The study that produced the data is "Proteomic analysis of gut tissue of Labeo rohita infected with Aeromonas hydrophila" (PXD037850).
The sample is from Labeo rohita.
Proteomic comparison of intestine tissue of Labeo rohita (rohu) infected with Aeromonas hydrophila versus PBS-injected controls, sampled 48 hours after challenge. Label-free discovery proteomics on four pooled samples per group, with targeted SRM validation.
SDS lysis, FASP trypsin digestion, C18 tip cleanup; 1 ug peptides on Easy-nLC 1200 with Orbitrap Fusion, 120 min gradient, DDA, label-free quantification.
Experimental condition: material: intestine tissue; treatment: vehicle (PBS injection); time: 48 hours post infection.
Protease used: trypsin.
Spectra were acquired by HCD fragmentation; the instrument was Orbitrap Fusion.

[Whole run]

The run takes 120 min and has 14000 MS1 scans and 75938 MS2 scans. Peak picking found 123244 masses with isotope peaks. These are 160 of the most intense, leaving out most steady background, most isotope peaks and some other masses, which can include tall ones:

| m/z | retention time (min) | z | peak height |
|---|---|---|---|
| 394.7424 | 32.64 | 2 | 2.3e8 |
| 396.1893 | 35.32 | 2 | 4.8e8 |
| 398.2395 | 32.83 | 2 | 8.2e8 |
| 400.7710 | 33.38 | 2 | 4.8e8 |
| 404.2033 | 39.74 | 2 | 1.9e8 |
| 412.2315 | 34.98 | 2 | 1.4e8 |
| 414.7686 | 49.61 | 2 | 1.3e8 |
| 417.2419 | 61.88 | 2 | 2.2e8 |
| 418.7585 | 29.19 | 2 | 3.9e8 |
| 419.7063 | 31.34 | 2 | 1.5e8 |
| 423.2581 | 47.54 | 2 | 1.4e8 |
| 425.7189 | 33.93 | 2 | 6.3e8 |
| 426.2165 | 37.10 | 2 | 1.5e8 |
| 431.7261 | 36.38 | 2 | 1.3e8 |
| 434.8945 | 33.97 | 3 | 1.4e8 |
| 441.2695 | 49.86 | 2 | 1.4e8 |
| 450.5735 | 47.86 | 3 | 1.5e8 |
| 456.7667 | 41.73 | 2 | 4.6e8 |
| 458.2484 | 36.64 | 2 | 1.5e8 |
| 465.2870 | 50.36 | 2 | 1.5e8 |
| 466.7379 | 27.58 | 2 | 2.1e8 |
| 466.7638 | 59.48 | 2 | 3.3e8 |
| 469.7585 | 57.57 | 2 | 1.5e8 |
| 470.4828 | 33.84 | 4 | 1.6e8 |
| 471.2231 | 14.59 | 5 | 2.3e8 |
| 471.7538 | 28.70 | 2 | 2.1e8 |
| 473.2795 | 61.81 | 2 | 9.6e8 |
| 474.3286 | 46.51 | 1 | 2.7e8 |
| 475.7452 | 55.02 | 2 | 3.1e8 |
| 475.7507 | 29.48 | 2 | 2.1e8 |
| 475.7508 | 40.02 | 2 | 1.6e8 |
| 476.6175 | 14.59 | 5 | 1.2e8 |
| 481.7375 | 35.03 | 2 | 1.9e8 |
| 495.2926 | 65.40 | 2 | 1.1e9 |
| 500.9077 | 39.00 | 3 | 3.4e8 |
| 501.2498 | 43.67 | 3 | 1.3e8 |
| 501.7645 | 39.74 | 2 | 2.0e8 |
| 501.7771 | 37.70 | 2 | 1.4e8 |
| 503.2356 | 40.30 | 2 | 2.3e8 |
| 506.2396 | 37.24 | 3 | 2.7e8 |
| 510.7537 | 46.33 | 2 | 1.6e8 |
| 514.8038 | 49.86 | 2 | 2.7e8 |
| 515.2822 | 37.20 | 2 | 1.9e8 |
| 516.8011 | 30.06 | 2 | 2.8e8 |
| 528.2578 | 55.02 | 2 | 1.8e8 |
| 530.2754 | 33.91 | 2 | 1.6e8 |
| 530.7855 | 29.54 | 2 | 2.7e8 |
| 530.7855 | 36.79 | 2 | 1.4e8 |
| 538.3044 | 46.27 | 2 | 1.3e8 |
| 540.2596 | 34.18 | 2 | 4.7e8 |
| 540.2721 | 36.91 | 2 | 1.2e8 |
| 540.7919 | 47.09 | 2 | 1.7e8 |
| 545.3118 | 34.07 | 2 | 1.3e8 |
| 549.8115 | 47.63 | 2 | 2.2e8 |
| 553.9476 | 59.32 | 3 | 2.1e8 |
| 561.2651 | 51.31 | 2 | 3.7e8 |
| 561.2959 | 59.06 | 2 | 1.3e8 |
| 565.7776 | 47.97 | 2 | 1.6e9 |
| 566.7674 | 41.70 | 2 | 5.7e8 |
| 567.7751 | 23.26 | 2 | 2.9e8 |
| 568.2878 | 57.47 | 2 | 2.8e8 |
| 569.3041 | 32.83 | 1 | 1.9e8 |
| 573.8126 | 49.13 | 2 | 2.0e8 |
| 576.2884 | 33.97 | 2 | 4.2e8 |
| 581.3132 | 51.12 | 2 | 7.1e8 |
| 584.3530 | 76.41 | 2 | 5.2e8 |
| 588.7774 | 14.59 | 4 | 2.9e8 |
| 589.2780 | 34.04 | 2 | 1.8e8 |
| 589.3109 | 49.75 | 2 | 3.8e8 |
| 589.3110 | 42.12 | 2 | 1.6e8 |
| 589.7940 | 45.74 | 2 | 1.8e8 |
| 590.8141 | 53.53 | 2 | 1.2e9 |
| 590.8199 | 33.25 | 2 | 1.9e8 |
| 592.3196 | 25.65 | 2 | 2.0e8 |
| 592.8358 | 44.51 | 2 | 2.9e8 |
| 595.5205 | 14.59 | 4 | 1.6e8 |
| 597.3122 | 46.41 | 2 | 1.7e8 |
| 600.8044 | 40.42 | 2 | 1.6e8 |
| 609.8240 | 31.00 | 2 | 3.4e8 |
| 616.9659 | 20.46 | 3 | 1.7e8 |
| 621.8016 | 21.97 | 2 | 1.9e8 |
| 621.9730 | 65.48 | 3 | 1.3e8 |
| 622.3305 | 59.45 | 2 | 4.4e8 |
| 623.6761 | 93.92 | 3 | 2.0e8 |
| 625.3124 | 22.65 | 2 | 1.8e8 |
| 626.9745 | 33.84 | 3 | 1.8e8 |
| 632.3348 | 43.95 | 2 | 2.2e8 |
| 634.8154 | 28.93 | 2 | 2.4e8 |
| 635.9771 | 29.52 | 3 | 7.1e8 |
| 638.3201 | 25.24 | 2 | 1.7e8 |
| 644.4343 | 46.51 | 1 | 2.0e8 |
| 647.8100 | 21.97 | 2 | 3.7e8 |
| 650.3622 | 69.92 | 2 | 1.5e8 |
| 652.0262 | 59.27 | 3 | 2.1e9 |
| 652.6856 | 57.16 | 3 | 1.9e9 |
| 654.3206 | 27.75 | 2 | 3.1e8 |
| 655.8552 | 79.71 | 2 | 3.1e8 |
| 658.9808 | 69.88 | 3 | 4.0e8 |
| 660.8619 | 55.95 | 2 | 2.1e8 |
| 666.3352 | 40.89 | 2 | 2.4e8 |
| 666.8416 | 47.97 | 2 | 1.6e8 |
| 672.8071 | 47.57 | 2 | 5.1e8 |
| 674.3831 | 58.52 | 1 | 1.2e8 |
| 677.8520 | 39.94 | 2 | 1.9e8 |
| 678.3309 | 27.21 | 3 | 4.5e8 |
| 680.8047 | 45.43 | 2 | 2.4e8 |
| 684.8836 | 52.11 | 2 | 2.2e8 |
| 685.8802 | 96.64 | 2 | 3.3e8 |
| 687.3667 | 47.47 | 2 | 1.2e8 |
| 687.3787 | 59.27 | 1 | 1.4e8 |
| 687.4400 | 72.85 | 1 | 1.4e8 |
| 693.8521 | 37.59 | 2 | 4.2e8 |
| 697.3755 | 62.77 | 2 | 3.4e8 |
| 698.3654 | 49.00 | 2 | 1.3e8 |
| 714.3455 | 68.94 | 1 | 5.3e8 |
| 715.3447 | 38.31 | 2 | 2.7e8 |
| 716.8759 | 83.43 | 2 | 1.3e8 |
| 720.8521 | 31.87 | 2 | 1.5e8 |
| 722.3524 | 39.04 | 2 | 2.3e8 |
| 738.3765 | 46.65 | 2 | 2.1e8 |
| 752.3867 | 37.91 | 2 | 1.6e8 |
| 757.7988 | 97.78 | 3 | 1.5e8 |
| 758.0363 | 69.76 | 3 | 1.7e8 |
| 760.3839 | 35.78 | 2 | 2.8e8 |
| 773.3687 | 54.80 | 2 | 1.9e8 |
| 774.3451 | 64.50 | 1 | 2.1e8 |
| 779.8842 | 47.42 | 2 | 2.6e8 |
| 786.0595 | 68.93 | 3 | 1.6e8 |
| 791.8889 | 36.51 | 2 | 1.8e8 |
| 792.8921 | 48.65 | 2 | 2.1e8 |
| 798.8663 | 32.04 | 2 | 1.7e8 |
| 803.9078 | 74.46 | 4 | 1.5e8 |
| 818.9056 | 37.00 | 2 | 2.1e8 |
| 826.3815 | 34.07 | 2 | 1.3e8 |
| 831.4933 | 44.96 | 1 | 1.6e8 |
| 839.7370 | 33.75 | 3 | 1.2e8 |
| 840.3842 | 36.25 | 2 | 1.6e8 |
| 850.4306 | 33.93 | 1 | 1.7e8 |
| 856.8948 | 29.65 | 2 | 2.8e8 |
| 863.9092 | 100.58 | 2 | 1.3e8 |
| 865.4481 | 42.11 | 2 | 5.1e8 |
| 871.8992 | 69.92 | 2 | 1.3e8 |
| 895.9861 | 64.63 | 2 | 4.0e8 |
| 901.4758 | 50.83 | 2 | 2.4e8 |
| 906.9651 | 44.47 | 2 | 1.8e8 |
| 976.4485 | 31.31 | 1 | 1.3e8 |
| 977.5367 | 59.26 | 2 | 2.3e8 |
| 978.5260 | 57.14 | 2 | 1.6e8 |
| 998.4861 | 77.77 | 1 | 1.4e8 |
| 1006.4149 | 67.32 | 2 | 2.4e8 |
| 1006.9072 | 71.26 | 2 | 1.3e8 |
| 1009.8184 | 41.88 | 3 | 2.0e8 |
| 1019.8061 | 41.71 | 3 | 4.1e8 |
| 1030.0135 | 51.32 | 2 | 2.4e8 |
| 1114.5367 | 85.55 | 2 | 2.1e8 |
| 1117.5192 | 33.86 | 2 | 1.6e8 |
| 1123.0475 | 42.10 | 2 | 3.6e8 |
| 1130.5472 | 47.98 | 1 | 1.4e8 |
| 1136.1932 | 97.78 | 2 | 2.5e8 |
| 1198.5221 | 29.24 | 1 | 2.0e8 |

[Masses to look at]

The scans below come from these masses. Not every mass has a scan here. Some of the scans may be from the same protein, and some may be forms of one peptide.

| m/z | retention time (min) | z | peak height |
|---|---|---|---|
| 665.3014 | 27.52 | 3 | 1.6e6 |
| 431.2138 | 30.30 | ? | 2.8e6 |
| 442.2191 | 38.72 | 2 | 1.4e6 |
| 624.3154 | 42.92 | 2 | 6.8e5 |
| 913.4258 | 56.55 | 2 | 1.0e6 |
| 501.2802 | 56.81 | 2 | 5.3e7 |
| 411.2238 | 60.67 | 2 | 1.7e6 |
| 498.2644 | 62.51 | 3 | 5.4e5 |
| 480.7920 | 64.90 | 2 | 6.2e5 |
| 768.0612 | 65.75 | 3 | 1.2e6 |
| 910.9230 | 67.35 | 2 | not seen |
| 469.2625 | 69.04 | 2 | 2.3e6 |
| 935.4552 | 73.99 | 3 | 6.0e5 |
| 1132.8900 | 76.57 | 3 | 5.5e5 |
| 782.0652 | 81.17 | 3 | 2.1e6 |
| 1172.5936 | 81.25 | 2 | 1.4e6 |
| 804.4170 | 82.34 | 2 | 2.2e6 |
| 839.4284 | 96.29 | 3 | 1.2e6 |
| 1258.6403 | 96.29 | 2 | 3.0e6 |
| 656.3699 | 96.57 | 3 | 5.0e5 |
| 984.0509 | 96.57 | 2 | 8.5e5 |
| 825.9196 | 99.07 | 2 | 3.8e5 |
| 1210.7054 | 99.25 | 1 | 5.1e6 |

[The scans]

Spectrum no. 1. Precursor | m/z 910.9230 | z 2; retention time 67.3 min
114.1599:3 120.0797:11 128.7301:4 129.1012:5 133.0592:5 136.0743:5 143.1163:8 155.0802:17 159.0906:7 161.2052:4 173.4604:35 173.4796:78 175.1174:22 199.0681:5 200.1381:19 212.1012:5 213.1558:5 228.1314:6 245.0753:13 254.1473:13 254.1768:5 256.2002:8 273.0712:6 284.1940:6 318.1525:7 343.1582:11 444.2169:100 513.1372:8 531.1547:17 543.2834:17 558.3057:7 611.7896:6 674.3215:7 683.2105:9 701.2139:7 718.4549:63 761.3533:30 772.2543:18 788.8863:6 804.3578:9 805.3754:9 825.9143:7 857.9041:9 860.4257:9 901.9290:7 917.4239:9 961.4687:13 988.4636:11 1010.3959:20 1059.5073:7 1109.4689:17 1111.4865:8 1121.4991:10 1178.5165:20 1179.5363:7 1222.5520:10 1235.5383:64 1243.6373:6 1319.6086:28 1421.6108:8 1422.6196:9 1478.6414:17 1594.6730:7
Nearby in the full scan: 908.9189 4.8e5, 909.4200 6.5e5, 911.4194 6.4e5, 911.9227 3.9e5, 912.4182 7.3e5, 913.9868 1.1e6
Assignments: 159.0906 -> W immonium, 175.1174 -> y1, 254.1473 -> b3-H2O, 444.2169 -> y4, 543.2834 -> y5, 674.3215 -> y6, 761.3533 -> y7, 860.4257 -> y8, 961.4687 -> y9, 1121.4991 -> y10, 1178.5165 -> y11, 1235.5383 -> y12, 1421.6108 -> y13, 1422.6196 -> y13 isotope, 1478.6414 -> y14
Call: LTGAGWGGC(+57.02)TVSMVPGDR
Confidence: very strong
Alternative assignments: none
Protein: N-acetylgalactosamine kinase (H4Q32_018286, A0ABQ8LBY2)

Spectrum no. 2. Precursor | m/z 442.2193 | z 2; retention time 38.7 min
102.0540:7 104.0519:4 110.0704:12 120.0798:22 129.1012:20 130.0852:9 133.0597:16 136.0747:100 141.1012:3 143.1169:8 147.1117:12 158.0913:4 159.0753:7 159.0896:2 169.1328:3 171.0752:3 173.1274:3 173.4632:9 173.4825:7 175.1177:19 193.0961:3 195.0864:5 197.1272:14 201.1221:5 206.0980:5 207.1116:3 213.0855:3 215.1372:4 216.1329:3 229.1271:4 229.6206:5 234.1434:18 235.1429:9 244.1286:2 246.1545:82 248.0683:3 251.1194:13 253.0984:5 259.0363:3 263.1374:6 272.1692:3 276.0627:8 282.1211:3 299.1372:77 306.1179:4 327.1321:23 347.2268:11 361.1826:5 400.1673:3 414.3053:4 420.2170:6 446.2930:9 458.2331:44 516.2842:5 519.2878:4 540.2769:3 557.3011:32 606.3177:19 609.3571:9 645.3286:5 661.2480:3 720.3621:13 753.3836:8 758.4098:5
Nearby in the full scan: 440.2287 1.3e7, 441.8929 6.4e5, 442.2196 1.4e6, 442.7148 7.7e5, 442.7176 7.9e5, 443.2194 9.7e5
Assignments: 136.0747 -> Y immonium, 158.0913 -> y1-NH3, 169.1328 -> internal VP-CO, 175.1177 -> y1, 197.1272 -> internal VP, 213.0855 -> internal PD, 229.1271 -> y2-NH3, 229.6206 -> y4++, 235.1429 -> internal YV-CO, 246.1545 -> y2, 263.1374 -> internal YV, 299.1372 -> a2, 327.1321 -> b2, 361.1826 -> y3, 458.2331 -> y4, 540.2769 -> y5-NH3, 557.3011 -> y5, 720.3621 -> y6
Call: YYVPDAR
Confidence: very strong
Alternative assignments: none
Protein: N-acetylgalactosamine kinase (H4Q32_018286, A0ABQ8LBY2)
Apparently also in the isolation window: MFSVASSR (2+, m/z 442.72): 420.2170 -> y4, 519.2878 -> y5, 606.3177 -> y6, 753.3836 -> y7

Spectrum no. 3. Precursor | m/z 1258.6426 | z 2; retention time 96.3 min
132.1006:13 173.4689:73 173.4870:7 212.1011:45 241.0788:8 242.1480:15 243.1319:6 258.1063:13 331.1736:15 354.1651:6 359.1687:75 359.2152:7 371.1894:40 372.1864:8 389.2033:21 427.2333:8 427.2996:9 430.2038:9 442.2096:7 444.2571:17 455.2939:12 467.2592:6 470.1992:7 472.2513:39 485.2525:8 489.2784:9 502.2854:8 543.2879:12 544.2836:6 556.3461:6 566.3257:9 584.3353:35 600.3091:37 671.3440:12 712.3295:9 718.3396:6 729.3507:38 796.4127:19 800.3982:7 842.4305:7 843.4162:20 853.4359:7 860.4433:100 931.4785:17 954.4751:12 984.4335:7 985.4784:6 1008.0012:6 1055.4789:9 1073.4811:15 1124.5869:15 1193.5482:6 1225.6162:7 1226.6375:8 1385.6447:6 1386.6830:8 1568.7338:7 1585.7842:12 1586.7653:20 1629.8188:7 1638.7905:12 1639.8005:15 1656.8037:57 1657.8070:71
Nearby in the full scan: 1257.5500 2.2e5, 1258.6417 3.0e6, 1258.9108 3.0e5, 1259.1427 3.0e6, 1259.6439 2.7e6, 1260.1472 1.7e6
Assignments: 132.1006 -> y1, 212.1011 -> internal PN, 242.1480 -> internal LQ, 243.1319 -> y2-H2O, 258.1063 -> internal QE, 359.1687 -> internal PNF, 371.1894 -> y3-H2O, 389.2033 -> y3, 427.2996 -> a4, 430.2038 -> internal APNF, 455.2939 -> b4, 472.2513 -> internal PNFL, 485.2525 -> y4-NH3, 502.2854 -> y4, 566.3257 -> b5-H2O, 584.3353 -> b5, 600.3091 -> internal PNFLQ, 729.3507 -> internal PNFLQE, 796.4127 -> b7, 842.4305 -> y7-H2O, 843.4162 -> y7-NH3, 853.4359 -> b8, 860.4433 -> y7, 931.4785 -> y8, 954.4751 -> b9, 1008.0012 -> b19++, 1124.5869 -> b11, 1225.6162 -> b12, 1385.6447 -> b13, 1568.7338 -> b15-NH3, 1585.7842 -> b15, 1638.7905 -> b16-H2O, 1639.8005 -> b16-NH3, 1656.8037 -> b16, 1657.8070 -> b16 isotope
Call: KLNVEPDGTGLTC(+57.02)SLAPNFLQEL
Confidence: very strong
Alternative assignments: none
Protein: Peroxiredoxin-5 (H4Q32_019349, A0ABQ8LMX6)

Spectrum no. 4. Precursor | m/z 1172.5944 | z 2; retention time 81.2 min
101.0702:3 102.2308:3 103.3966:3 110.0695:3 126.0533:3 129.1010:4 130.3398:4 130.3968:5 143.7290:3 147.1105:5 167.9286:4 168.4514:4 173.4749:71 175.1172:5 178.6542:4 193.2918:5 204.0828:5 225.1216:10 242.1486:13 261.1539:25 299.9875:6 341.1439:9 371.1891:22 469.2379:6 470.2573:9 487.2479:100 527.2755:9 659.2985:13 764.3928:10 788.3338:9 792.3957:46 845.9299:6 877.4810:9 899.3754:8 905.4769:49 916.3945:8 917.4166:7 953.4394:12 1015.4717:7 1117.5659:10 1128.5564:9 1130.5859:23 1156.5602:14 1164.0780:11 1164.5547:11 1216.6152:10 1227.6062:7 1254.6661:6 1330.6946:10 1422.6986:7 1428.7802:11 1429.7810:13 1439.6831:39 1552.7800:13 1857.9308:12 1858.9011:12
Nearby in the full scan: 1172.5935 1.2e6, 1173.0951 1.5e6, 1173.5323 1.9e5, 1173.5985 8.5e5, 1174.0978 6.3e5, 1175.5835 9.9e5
Assignments: 101.0702 -> Q immonium, 110.0695 -> H immonium, 129.1010 -> y1-H2O, 147.1105 -> y1, 225.1216 -> b2-H2O, 242.1486 -> internal IQ, 261.1539 -> y2, 341.1439 -> internal PEN, 371.1891 -> b3, 469.2379 -> y4-H2O, 470.2573 -> b4, 487.2479 -> y4, 527.2755 -> b5, 659.2985 -> y6, 788.3338 -> y7, 792.3957 -> b7, 877.4810 -> a8, 899.3754 -> y8-NH3, 905.4769 -> b8, 916.3945 -> y8, 1015.4717 -> y9, 1117.5659 -> b10, 1128.5564 -> y10, 1164.0780 -> prec-NH3++, 1216.6152 -> b11, 1227.6062 -> y11, 1422.6986 -> y13-NH3, 1428.7802 -> b13, 1429.7810 -> b13 isotope, 1439.6831 -> y13, 1552.7800 -> y14, 1857.9308 -> b17
Call: (+42.01)-SIQVGQHLPDVLVQEGDPENK
Confidence: very strong
Alternative assignments: none
Protein: Peroxiredoxin-5 (H4Q32_019349, A0ABQ8LMX6)

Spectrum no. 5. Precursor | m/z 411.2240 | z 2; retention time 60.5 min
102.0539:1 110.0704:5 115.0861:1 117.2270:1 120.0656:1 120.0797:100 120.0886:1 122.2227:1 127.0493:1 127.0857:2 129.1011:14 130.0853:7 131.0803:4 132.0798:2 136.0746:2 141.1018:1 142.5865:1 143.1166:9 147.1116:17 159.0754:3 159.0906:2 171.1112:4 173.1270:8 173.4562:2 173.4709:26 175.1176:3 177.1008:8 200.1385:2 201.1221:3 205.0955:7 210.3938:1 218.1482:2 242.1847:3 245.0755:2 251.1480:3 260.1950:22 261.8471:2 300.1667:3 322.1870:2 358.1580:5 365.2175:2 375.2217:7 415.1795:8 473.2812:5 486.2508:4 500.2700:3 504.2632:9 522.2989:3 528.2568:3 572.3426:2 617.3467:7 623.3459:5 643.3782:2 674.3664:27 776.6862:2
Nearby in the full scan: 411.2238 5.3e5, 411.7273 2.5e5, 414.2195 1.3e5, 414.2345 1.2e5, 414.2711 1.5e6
Assignments: 102.0539 -> E immonium, 120.0797 -> F immonium, 129.1011 -> y1-H2O, 130.0853 -> y1-NH3, 143.1166 -> internal GI-CO, 147.1116 -> y1, 171.1112 -> internal GI, 177.1008 -> a2, 205.0955 -> b2, 242.1847 -> y2-H2O, 245.0755 -> internal ED, 260.1950 -> y2, 300.1667 -> b3-H2O, 358.1580 -> internal IED, 375.2217 -> y3, 415.1795 -> internal GIED, 486.2508 -> y4-H2O, 504.2632 -> y4, 617.3467 -> y5, 674.3664 -> y6
Call: FGIEDLK
Confidence: very strong
Alternative assignments: none
Protein: Thymocyte nuclear protein 1 (ROHU_005153, A0A498LMI2)

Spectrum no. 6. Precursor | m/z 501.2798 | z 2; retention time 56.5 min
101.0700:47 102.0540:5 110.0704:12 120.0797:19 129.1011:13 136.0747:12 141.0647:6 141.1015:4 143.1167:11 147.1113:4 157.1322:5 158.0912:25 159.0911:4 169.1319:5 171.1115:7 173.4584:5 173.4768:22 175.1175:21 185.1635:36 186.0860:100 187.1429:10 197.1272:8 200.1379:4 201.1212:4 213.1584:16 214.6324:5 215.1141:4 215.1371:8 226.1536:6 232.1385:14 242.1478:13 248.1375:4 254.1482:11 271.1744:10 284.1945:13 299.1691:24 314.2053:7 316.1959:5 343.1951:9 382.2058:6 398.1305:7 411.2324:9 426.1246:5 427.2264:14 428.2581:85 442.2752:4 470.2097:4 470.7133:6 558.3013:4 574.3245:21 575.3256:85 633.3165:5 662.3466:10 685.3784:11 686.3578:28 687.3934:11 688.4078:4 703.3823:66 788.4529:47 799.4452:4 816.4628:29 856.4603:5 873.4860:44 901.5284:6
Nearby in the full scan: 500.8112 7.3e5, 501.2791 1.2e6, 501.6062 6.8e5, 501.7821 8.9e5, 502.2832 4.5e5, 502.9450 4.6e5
Assignments: nothing assigned
Call: unknown

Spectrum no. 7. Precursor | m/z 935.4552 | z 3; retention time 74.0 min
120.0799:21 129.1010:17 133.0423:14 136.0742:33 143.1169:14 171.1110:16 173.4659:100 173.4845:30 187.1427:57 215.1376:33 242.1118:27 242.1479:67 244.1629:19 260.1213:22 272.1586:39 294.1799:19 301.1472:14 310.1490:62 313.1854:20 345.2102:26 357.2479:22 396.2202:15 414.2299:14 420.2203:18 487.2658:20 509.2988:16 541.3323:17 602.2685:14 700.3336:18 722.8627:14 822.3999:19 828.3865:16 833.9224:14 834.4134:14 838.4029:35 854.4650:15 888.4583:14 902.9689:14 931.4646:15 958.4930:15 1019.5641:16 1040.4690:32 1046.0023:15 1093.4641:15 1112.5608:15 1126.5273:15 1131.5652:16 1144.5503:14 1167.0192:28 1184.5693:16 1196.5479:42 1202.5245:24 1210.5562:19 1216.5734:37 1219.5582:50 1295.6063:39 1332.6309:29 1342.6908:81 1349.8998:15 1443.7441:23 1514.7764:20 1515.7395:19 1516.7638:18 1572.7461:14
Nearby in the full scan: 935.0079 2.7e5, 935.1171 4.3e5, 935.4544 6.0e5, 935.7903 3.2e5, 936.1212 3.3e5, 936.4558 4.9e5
Assignments: 120.0799 -> F immonium, 129.1010 -> y1-H2O, 133.0423 -> C(cam) immonium, 187.1427 -> a2, 215.1376 -> b2, 244.1629 -> a3, 272.1586 -> b3, 294.1799 -> y2, 310.1490 -> internal HAT, 700.3336 -> y6-H2O, 828.3865 -> y7-H2O, 1202.5245 -> y11-NH3, 1210.5562 -> y21++, 1219.5582 -> y11, 1295.6063 -> y23++, 1332.6309 -> y12
Call: TLGISNEQLC(+57.02)ENILSANTQHATDFK
Confidence: strong
Alternative assignments: none
Protein: N-acetylgalactosamine kinase (H4Q32_018286, A0ABQ8LBY2)

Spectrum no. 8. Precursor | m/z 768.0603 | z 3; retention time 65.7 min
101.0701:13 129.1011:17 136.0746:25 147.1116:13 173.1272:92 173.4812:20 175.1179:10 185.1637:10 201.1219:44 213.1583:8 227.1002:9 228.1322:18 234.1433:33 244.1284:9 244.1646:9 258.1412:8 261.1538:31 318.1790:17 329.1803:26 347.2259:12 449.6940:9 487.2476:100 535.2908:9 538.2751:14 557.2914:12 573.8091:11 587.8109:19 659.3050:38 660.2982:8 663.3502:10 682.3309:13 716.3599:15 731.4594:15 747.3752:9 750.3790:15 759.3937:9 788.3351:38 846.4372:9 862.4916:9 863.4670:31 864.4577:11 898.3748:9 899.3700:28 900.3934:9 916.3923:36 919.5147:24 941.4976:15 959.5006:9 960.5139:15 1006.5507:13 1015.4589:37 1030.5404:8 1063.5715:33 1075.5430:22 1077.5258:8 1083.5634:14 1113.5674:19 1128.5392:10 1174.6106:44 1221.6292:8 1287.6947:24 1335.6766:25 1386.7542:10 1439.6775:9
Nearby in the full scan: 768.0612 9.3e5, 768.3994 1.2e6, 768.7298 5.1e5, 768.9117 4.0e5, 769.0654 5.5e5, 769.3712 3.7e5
Against scan 4, the neutral mass is about 42.02 Da lighter. Shared peaks include that scan's y1, y2, y4, y7, y8, y9, y10 and y13. Shifted by that mass: that scan's b3 to 329.1803, b7 to 750.3790, b8 to 863.4670, b10 to 1075.5430, b11 to 1174.6106.
Assignments: 101.0701 -> Q immonium, 129.1011 -> y1-H2O, 147.1116 -> y1, 173.1272 -> a2, 185.1637 -> internal VL-CO, 201.1219 -> b2, 213.1583 -> internal VL, 227.1002 -> internal PE, 228.1322 -> internal QV, 244.1284 -> y4++, 261.1538 -> y2, 329.1803 -> b3, 449.6940 -> y8-H2O++, 487.2476 -> y4, 538.2751 -> b10++, 587.8109 -> b11++, 750.3790 -> b7, 788.3351 -> y7, 846.4372 -> b8-NH3, 863.4670 -> b8, 898.3748 -> y8-H2O, 899.3700 -> y8-NH3, 916.3923 -> y8, 960.5139 -> b9, 1015.4589 -> y9, 1075.5430 -> b10, 1128.5392 -> y10, 1174.6106 -> b11, 1287.6947 -> b12, 1386.7542 -> b13, 1439.6775 -> y13
Call: SIQVGQHLPDVLVQEGDPENK
Confidence: very strong
Alternative assignments: none
Protein: Peroxiredoxin-5 (H4Q32_019349, A0ABQ8LMX6)

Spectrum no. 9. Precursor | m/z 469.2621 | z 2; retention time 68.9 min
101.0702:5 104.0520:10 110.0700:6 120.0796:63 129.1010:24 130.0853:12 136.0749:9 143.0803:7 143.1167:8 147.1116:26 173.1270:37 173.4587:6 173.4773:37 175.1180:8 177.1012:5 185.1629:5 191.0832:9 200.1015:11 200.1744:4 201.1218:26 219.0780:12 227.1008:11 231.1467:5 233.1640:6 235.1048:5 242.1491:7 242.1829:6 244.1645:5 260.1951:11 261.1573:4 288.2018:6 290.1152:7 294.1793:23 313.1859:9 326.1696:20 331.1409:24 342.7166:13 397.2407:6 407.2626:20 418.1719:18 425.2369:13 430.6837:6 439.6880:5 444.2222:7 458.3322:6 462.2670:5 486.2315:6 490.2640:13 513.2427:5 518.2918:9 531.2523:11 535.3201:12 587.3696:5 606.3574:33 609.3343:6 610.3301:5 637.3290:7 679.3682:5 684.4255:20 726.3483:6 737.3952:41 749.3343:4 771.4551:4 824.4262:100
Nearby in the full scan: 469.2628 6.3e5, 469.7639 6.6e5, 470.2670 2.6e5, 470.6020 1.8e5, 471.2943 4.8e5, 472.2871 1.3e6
Assignments: 101.0702 -> Q immonium, 104.0520 -> M immonium, 120.0796 -> F immonium, 129.1010 -> y1-H2O, 130.0853 -> y1-NH3, 147.1116 -> y1, 173.1270 -> a2, 191.0832 -> internal SM-CO, 200.1015 -> internal AQ, 201.1218 -> b2, 219.0780 -> internal SM, 233.1640 -> internal LF-CO, 242.1491 -> internal QL, 261.1573 -> internal LF, 290.1152 -> internal SMA, 294.1793 -> y2, 313.1859 -> internal AQL, 331.1409 -> internal MAQ, 407.2626 -> y3, 418.1719 -> internal SMAQ, 444.2222 -> internal MAQL, 513.2427 -> b5-H2O, 518.2918 -> y4-NH3, 531.2523 -> b5, 535.3201 -> y4, 606.3574 -> y5, 737.3952 -> y6, 824.4262 -> y7
Call: ISMAQLFK
Confidence: very strong
Alternative assignments: none
Protein: Peroxiredoxin-5 (H4Q32_019349, A0ABQ8LMX6)
Apparently also in the isolation window: KVDFFSPEVVIK (3+, m/z 469.93): 260.1951 -> y2, 458.3322 -> y4, 490.2640 -> b4, 587.3696 -> y5, 637.3290 -> b5, 684.4255 -> y6, 771.4551 -> y7

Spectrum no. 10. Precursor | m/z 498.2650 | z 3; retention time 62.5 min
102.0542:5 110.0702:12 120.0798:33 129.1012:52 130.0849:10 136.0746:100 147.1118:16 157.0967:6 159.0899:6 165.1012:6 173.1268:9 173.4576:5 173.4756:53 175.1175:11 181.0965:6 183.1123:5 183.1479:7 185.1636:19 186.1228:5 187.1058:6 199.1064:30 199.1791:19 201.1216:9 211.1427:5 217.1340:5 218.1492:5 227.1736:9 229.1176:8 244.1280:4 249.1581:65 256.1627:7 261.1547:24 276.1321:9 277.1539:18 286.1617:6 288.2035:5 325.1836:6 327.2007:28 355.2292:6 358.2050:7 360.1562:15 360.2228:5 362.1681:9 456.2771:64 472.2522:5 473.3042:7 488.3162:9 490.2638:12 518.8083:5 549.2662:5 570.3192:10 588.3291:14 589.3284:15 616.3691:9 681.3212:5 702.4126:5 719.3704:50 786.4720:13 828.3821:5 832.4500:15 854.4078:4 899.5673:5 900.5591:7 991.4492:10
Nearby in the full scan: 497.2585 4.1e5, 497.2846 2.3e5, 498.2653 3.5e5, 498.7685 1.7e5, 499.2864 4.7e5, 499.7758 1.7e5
Assignments: nothing assigned
Call: no reliable match

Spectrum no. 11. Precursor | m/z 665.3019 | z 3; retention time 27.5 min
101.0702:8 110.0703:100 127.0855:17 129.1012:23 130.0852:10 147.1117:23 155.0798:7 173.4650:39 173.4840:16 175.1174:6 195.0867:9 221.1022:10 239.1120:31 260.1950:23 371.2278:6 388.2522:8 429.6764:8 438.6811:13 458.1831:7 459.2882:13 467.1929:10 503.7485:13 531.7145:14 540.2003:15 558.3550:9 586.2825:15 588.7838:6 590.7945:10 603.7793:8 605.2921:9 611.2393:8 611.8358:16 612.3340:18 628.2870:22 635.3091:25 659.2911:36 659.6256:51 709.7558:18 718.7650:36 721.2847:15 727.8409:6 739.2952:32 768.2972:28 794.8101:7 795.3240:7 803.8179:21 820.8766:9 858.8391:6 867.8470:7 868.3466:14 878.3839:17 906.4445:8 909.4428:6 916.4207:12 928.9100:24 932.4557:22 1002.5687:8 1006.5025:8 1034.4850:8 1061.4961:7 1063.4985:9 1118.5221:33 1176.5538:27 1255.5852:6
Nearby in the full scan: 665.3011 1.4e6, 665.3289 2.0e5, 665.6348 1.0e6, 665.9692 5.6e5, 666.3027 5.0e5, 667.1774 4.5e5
Assignments: 101.0702 -> Q immonium, 110.0703 -> H immonium, 129.1012 -> y1-H2O, 130.0852 -> y1-NH3, 147.1117 -> y1, 195.0867 -> internal HG, 221.1022 -> b2-H2O, 239.1120 -> b2, 260.1950 -> y2, 371.2278 -> y3-NH3, 388.2522 -> y3, 429.6764 -> b8-H2O++, 438.6811 -> b8++, 458.1831 -> b9-H2O++, 459.2882 -> y4, 467.1929 -> b9++, 531.7145 -> b10++, 540.2003 -> b5, 558.3550 -> y5, 611.2393 -> b6, 628.2870 -> y12++, 659.2911 -> prec-H2O+++, 659.6256 -> prec-NH3+++, 709.7558 -> b14-H2O++, 718.7650 -> b14++, 721.2847 -> b7-H2O, 727.8409 -> y14++, 739.2952 -> b7, 768.2972 -> b15++, 794.8101 -> b16-H2O++, 803.8179 -> b16++, 820.8766 -> y16++, 858.8391 -> b17-H2O++, 867.8470 -> b17++, 868.3466 -> b17++ isotope, 878.3839 -> y17++, 928.9100 -> y18++, 932.4557 -> y9, 1061.4961 -> y10, 1118.5221 -> y11, 1255.5852 -> y12
Call: HTDADAQHGEGSDDVAQLK
Confidence: very strong
Alternative assignments: none
Protein: Thymocyte nuclear protein 1 (ROHU_005153, A0A498LMI2)

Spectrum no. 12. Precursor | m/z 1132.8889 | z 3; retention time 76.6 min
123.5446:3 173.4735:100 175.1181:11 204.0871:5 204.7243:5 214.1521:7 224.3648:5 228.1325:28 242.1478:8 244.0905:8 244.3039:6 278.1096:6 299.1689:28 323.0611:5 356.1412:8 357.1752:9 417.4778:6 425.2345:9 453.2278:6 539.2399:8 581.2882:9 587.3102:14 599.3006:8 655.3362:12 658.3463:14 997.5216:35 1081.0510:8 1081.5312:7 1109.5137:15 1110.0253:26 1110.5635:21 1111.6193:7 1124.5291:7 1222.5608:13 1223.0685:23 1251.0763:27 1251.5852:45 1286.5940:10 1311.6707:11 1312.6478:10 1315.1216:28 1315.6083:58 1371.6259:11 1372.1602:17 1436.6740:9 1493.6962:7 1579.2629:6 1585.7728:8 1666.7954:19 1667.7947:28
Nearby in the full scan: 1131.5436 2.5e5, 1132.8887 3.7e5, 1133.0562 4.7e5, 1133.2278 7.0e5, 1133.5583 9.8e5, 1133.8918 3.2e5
Assignments: 175.1181 -> y1, 228.1325 -> b2, 242.1478 -> internal LGA, 299.1689 -> b3, 357.1752 -> internal LNE, 587.3102 -> y5, 655.3362 -> b6, 658.3463 -> y6, 997.5216 -> y9, 1109.5137 -> y21++, 1222.5608 -> y23++, 1223.0685 -> y23++ isotope, 1251.0763 -> y24++, 1251.5852 -> y24++ isotope, 1286.5940 -> y25++, 1315.1216 -> y26++
Call: VQALNELGAGPEPDAEIGHSGEDIPLEAPSEVR
Confidence: strong
Alternative assignments: none
Protein: Neural cell adhesion molecule L1 (H4Q32_024888, A0ABQ8KZH8)

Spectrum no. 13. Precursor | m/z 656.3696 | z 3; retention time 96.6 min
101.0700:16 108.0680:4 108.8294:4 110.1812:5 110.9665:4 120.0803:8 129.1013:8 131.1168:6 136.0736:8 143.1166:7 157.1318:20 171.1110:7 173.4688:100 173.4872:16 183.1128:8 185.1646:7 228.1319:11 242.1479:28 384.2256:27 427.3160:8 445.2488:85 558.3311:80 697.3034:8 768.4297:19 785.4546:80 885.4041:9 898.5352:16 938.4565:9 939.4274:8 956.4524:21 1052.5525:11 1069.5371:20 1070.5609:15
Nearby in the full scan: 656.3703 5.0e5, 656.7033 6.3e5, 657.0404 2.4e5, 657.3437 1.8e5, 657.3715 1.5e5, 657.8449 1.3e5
Assignments: 101.0700 -> Q immonium, 143.1166 -> internal IG-CO, 157.1318 -> a2, 171.1110 -> internal IG, 228.1319 -> internal LN, 242.1479 -> b3, 445.2488 -> y4, 558.3311 -> y5, 768.4297 -> y7-NH3, 785.4546 -> y7, 898.5352 -> y8, 938.4565 -> b10-H2O, 939.4274 -> b10-NH3, 956.4524 -> b10, 1069.5371 -> b11
Call: AIGLSLNDDGLIQVLGNVR
Confidence: strong
Alternative assignments: none
Protein: Peroxiredoxin-5 (H4Q32_019349, A0ABQ8LMX6)

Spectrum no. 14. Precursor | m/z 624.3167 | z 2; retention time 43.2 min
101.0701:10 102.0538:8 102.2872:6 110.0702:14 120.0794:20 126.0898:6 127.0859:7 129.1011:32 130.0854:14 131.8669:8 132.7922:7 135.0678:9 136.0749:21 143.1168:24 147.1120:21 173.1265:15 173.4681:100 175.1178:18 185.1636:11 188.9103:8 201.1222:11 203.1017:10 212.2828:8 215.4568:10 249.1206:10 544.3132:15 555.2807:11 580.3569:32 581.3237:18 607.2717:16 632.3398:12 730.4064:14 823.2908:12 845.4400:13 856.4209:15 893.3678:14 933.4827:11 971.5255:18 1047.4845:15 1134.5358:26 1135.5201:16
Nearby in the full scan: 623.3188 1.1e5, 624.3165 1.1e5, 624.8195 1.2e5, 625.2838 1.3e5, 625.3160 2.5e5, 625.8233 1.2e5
Assignments: 173.1265 -> a2, 175.1178 -> y1, 201.1222 -> b2, 544.3132 -> y5, 730.4064 -> y7, 845.4400 -> y8, 1047.4845 -> y10, 1134.5358 -> y11
Call: ISDSDSVLANAR
Confidence: strong
Alternative assignments: none
Protein: Neural cell adhesion molecule L1 (H4Q32_024888, A0ABQ8KZH8)

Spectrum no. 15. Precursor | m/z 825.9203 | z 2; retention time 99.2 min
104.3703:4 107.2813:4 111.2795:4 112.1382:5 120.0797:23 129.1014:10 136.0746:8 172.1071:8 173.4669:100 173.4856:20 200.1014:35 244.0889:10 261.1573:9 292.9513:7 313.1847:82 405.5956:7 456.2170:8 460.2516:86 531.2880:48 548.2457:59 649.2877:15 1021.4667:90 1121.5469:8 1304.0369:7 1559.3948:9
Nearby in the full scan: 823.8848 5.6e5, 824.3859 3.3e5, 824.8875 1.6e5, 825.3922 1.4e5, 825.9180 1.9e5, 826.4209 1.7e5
Assignments: 120.0797 -> F immonium, 129.1014 -> y1-H2O, 172.1071 -> a2, 200.1014 -> b2, 261.1573 -> internal LF, 313.1847 -> b3, 460.2516 -> b4, 531.2880 -> b5, 548.2457 -> y5, 649.2877 -> y6, 1021.4667 -> y10
Call: (+43.01)-GVLFAVPGAFTPGC(+57.02)SK
Confidence: weak
Alternative assignments: none
Protein: Peroxiredoxin-5 (H4Q32_019349, A0ABQ8LMX6), if the peptide is right

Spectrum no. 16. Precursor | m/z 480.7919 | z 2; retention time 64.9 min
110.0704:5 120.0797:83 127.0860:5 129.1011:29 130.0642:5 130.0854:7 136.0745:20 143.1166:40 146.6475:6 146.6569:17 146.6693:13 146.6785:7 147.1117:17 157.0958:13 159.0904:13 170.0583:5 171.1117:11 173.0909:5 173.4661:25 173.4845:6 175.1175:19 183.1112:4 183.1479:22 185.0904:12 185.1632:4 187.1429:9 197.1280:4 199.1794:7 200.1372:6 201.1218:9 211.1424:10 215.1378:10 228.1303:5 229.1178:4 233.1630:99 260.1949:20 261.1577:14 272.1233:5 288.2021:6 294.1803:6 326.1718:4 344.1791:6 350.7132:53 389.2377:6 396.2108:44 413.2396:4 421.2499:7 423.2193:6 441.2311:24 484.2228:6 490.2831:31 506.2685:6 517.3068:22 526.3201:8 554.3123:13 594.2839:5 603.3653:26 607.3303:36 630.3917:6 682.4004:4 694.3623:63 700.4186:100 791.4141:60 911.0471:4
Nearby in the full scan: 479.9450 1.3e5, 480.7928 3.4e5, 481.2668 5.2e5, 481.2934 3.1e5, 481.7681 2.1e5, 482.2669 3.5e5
Assignments: 120.0797 -> F immonium, 129.1011 -> y1-H2O, 130.0854 -> y1-NH3, 147.1117 -> y1, 233.1630 -> a2, 260.1949 -> y2, 261.1577 -> b2, 344.1791 -> internal LTE, 350.7132 -> y6++, 389.2377 -> y3, 441.2311 -> internal PLTE, 490.2831 -> y4, 554.3123 -> internal PLTEL, 603.3653 -> y5, 700.4186 -> y6
Call: FIPLTELK
Confidence: very strong
Alternative assignments: none
Protein: Thymocyte nuclear protein 1 (ROHU_005153, A0A498LMI2)
Apparently also in the isolation window: AVPSWFVR (2+, m/z 481.27): 171.1117 -> b2, 175.1175 -> y1, 421.2499 -> y3, 607.3303 -> y4, 694.3623 -> y5, 791.4141 -> y6

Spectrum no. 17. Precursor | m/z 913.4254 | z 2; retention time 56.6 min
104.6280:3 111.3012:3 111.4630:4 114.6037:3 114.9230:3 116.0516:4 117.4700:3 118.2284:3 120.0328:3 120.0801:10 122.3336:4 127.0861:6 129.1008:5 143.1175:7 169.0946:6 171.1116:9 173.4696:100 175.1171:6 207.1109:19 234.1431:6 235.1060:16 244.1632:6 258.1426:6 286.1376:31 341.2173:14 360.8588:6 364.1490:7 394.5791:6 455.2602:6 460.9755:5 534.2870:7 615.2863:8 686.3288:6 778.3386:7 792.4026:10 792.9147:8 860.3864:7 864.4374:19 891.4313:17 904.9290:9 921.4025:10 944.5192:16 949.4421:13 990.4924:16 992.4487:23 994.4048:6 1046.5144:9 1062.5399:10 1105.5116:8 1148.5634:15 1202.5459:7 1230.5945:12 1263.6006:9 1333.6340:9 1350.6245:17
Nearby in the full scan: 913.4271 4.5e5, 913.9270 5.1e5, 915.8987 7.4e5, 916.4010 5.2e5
Assignments: 120.0801 -> F immonium, 129.1008 -> y1-H2O, 207.1109 -> a2, 235.1060 -> b2, 244.1632 -> y2, 258.1426 -> internal SAV, 341.2173 -> y3, 364.1490 -> b3, 455.2602 -> y4, 615.2863 -> y5, 778.3386 -> y6, 891.4313 -> y7, 990.4924 -> y8, 1148.5634 -> y10, 1333.6340 -> y12
Call: SFEEGQSAVLYC(+57.02)NPPK
Confidence: very strong
Alternative assignments: none
Protein: Neural cell adhesion molecule L1 (H4Q32_024888, A0ABQ8KZH8)

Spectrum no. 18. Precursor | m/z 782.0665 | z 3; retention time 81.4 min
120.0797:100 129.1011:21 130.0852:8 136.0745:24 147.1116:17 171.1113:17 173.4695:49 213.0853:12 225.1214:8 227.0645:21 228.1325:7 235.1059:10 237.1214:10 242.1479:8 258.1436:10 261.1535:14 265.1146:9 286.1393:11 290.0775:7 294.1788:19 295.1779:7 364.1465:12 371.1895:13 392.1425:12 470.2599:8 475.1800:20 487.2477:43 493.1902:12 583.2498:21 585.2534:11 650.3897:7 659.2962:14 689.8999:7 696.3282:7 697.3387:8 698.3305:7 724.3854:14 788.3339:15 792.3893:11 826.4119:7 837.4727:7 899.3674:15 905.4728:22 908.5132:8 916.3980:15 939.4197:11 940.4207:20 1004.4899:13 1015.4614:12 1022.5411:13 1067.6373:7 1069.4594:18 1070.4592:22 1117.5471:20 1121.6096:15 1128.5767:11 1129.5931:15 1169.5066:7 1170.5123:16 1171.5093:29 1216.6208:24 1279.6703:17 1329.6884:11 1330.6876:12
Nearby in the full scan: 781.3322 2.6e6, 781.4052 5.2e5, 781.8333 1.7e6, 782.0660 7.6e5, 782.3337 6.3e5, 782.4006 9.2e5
Same neutral mass as scan 4, at another charge and at about the same time. Shared peaks include scan 4's b11, y1, y2, y4, y6, y7, y8 and y9.
Assignments: 129.1011 -> y1-H2O, 130.0852 -> y1-NH3, 147.1116 -> y1, 225.1214 -> b2-H2O, 261.1535 -> y2, 371.1895 -> b3, 470.2599 -> b4, 487.2477 -> y4, 585.2534 -> y5-NH3, 659.2962 -> y6, 788.3339 -> y7, 792.3893 -> b7, 899.3674 -> y8-NH3, 905.4728 -> b8, 916.3980 -> y8, 1015.4614 -> y9, 1117.5471 -> b10, 1216.6208 -> b11, 1329.6884 -> b12, 1330.6876 -> b12 isotope
Call: (+42.01)-SIQVGQHLPDVLVQEGDPENK
Confidence: very strong
Alternative assignments: none
Protein: Peroxiredoxin-5 (H4Q32_019349, A0ABQ8LMX6)

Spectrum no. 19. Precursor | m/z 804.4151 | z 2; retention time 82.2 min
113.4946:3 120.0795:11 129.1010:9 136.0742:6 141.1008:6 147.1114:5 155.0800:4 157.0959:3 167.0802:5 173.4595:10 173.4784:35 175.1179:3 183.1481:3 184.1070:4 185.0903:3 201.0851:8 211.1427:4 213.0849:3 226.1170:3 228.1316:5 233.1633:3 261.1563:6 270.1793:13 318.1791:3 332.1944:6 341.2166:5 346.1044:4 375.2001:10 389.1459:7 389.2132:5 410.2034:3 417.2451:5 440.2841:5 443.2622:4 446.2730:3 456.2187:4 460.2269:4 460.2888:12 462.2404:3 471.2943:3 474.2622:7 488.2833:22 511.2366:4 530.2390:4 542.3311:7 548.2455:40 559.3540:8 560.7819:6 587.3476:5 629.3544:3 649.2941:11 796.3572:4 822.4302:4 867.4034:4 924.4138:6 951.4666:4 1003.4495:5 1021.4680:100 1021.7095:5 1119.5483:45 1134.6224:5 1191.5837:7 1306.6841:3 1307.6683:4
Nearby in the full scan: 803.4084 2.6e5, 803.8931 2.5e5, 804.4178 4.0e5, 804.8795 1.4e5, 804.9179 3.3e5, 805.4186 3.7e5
Assignments: 120.0795 -> F immonium, 129.1010 -> a2, 147.1114 -> y1, 155.0800 -> internal PG, 157.0959 -> b2, 226.1170 -> internal PGA, 233.1633 -> internal LF-CO, 261.1563 -> internal LF, 270.1793 -> b3, 318.1791 -> internal FAV, 332.1944 -> internal LFA, 417.2451 -> b4, 460.2888 -> a5, 488.2833 -> b5, 511.2366 -> y10++, 530.2390 -> y5-H2O, 548.2455 -> y5, 559.3540 -> a6, 560.7819 -> y11++, 587.3476 -> b6, 649.2941 -> y6, 796.3572 -> y7, 867.4034 -> y8, 924.4138 -> y9, 1003.4495 -> y10-H2O, 1021.4680 -> y10, 1191.5837 -> y12
Call: GVLFAVPGAFTPGC(+57.02)SK
Confidence: very strong
Alternative assignments: none
Protein: Peroxiredoxin-5 (H4Q32_019349, A0ABQ8LMX6)

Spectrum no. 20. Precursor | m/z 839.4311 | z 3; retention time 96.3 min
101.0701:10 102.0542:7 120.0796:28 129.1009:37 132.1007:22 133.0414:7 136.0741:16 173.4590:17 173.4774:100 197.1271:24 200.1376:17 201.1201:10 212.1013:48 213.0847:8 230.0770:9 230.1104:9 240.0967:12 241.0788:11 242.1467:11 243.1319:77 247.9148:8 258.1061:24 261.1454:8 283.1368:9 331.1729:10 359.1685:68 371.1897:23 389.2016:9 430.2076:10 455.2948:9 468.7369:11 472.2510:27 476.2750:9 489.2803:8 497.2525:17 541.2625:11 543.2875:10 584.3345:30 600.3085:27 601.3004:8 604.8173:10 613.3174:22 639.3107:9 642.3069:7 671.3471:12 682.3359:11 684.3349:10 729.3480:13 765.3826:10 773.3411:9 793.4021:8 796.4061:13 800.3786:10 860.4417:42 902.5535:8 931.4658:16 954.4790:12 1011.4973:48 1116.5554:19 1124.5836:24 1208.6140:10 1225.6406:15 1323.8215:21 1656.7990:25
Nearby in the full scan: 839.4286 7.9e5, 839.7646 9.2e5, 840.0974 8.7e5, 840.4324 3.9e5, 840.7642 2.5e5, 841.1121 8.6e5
Same neutral mass as scan 3, at another charge and at about the same time. Recurring here: scan 3's b9, b11, b12, b16, y1, y3, y7 and y8.
Assignments: 101.0701 -> Q immonium, 102.0542 -> E immonium, 120.0796 -> F immonium, 132.1007 -> y1, 133.0414 -> C(cam) immonium, 243.1319 -> y2-H2O, 261.1454 -> y2, 283.1368 -> internal APN, 359.1685 -> internal PNF, 371.1897 -> y3-H2O, 389.2016 -> y3, 430.2076 -> internal APNF, 455.2948 -> b4, 468.7369 -> b9-H2O++, 472.2510 -> internal PNFL, 497.2525 -> b10-H2O++, 584.3345 -> b5, 600.3085 -> internal PNFLQ, 604.8173 -> b12-NH3++, 613.3174 -> b12++, 684.3349 -> b13-H2O++, 729.3480 -> internal PNFLQE, 793.4021 -> b15++, 796.4061 -> b7, 860.4417 -> y7, 931.4658 -> y8, 954.4790 -> b9, 1011.4973 -> b10, 1124.5836 -> b11, 1208.6140 -> b12-NH3, 1225.6406 -> b12, 1656.7990 -> b16
Call: KLNVEPDGTGLTC(+57.02)SLAPNFLQEL
Confidence: very strong
Alternative assignments: none
Protein: Peroxiredoxin-5 (H4Q32_019349, A0ABQ8LMX6)

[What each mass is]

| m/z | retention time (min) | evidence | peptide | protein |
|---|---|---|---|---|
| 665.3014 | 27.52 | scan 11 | HTDADAQHGEGSDDVAQLK | Thymocyte nuclear protein 1 (A0A498LMI2) |
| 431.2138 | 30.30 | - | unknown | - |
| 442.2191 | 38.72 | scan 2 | YYVPDAR | N-acetylgalactosamine kinase (A0ABQ8LBY2) |
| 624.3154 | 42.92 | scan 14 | ISDSDSVLANAR | Neural cell adhesion molecule L1 (A0ABQ8KZH8) |
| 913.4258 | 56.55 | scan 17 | SFEEGQSAVLYC(+57.02)NPPK | Neural cell adhesion molecule L1 (A0ABQ8KZH8) |
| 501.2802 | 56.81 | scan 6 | unknown | - |
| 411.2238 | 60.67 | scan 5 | FGIEDLK | Thymocyte nuclear protein 1 (A0A498LMI2) |
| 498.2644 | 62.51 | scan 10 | unknown | - |
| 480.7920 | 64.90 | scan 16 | FIPLTELK | Thymocyte nuclear protein 1 (A0A498LMI2) |
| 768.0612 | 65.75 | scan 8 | SIQVGQHLPDVLVQEGDPENK | Peroxiredoxin-5 (A0ABQ8LMX6) |
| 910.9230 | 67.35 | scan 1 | LTGAGWGGC(+57.02)TVSMVPGDR | N-acetylgalactosamine kinase (A0ABQ8LBY2) |
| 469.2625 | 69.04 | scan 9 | ISMAQLFK | Peroxiredoxin-5 (A0ABQ8LMX6) |
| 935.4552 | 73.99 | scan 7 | TLGISNEQLC(+57.02)ENILSANTQHATDFK | N-acetylgalactosamine kinase (A0ABQ8LBY2) |
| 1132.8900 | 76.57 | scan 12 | VQALNELGAGPEPDAEIGHSGEDIPLEAPSEVR | Neural cell adhesion molecule L1 (A0ABQ8KZH8) |
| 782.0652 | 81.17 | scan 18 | (+42.01)-SIQVGQHLPDVLVQEGDPENK | Peroxiredoxin-5 (A0ABQ8LMX6) |
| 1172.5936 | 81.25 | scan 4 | (+42.01)-SIQVGQHLPDVLVQEGDPENK | Peroxiredoxin-5 (A0ABQ8LMX6) |
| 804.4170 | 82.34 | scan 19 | GVLFAVPGAFTPGC(+57.02)SK | Peroxiredoxin-5 (A0ABQ8LMX6) |
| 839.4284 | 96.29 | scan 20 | KLNVEPDGTGLTC(+57.02)SLAPNFLQEL | Peroxiredoxin-5 (A0ABQ8LMX6) |
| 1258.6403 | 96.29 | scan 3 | KLNVEPDGTGLTC(+57.02)SLAPNFLQEL | Peroxiredoxin-5 (A0ABQ8LMX6) |
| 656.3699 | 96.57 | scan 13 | AIGLSLNDDGLIQVLGNVR | Peroxiredoxin-5 (A0ABQ8LMX6) |
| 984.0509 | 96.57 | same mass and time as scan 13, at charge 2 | AIGLSLNDDGLIQVLGNVR | Peroxiredoxin-5 (A0ABQ8LMX6) |
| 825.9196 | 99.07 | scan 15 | (+43.01)-GVLFAVPGAFTPGC(+57.02)SK (only a guess) | Peroxiredoxin-5 (A0ABQ8LMX6), if the peptide is right |
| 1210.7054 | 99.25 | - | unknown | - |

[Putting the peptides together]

- Scans 1, 2 and 7: 3 peptides of N-acetylgalactosamine kinase (H4Q32_018286, A0ABQ8LBY2). These scans cover residues 302-326, 398-415 and 427-433 of its 481 residues.
- Scans 3, 4, 8, 9, 13, 18, 19 and 20: 5 peptides of Peroxiredoxin-5 (H4Q32_019349, A0ABQ8LMX6). These scans cover residues 29-57, 61-76, 134-152 and 167-189 of its 189 residues. Scan 15 may belong here too.
- Scans 5, 11 and 16: 3 peptides of Thymocyte nuclear protein 1 (ROHU_005153, A0A498LMI2). These scans cover residues 16-34, 82-88 and 179-186 of its 210 residues.
- Scans 12, 14 and 17: 3 peptides of Neural cell adhesion molecule L1 (H4Q32_024888, A0ABQ8KZH8). These scans cover residues 99-114, 415-426 and 700-732 of its 1165 residues.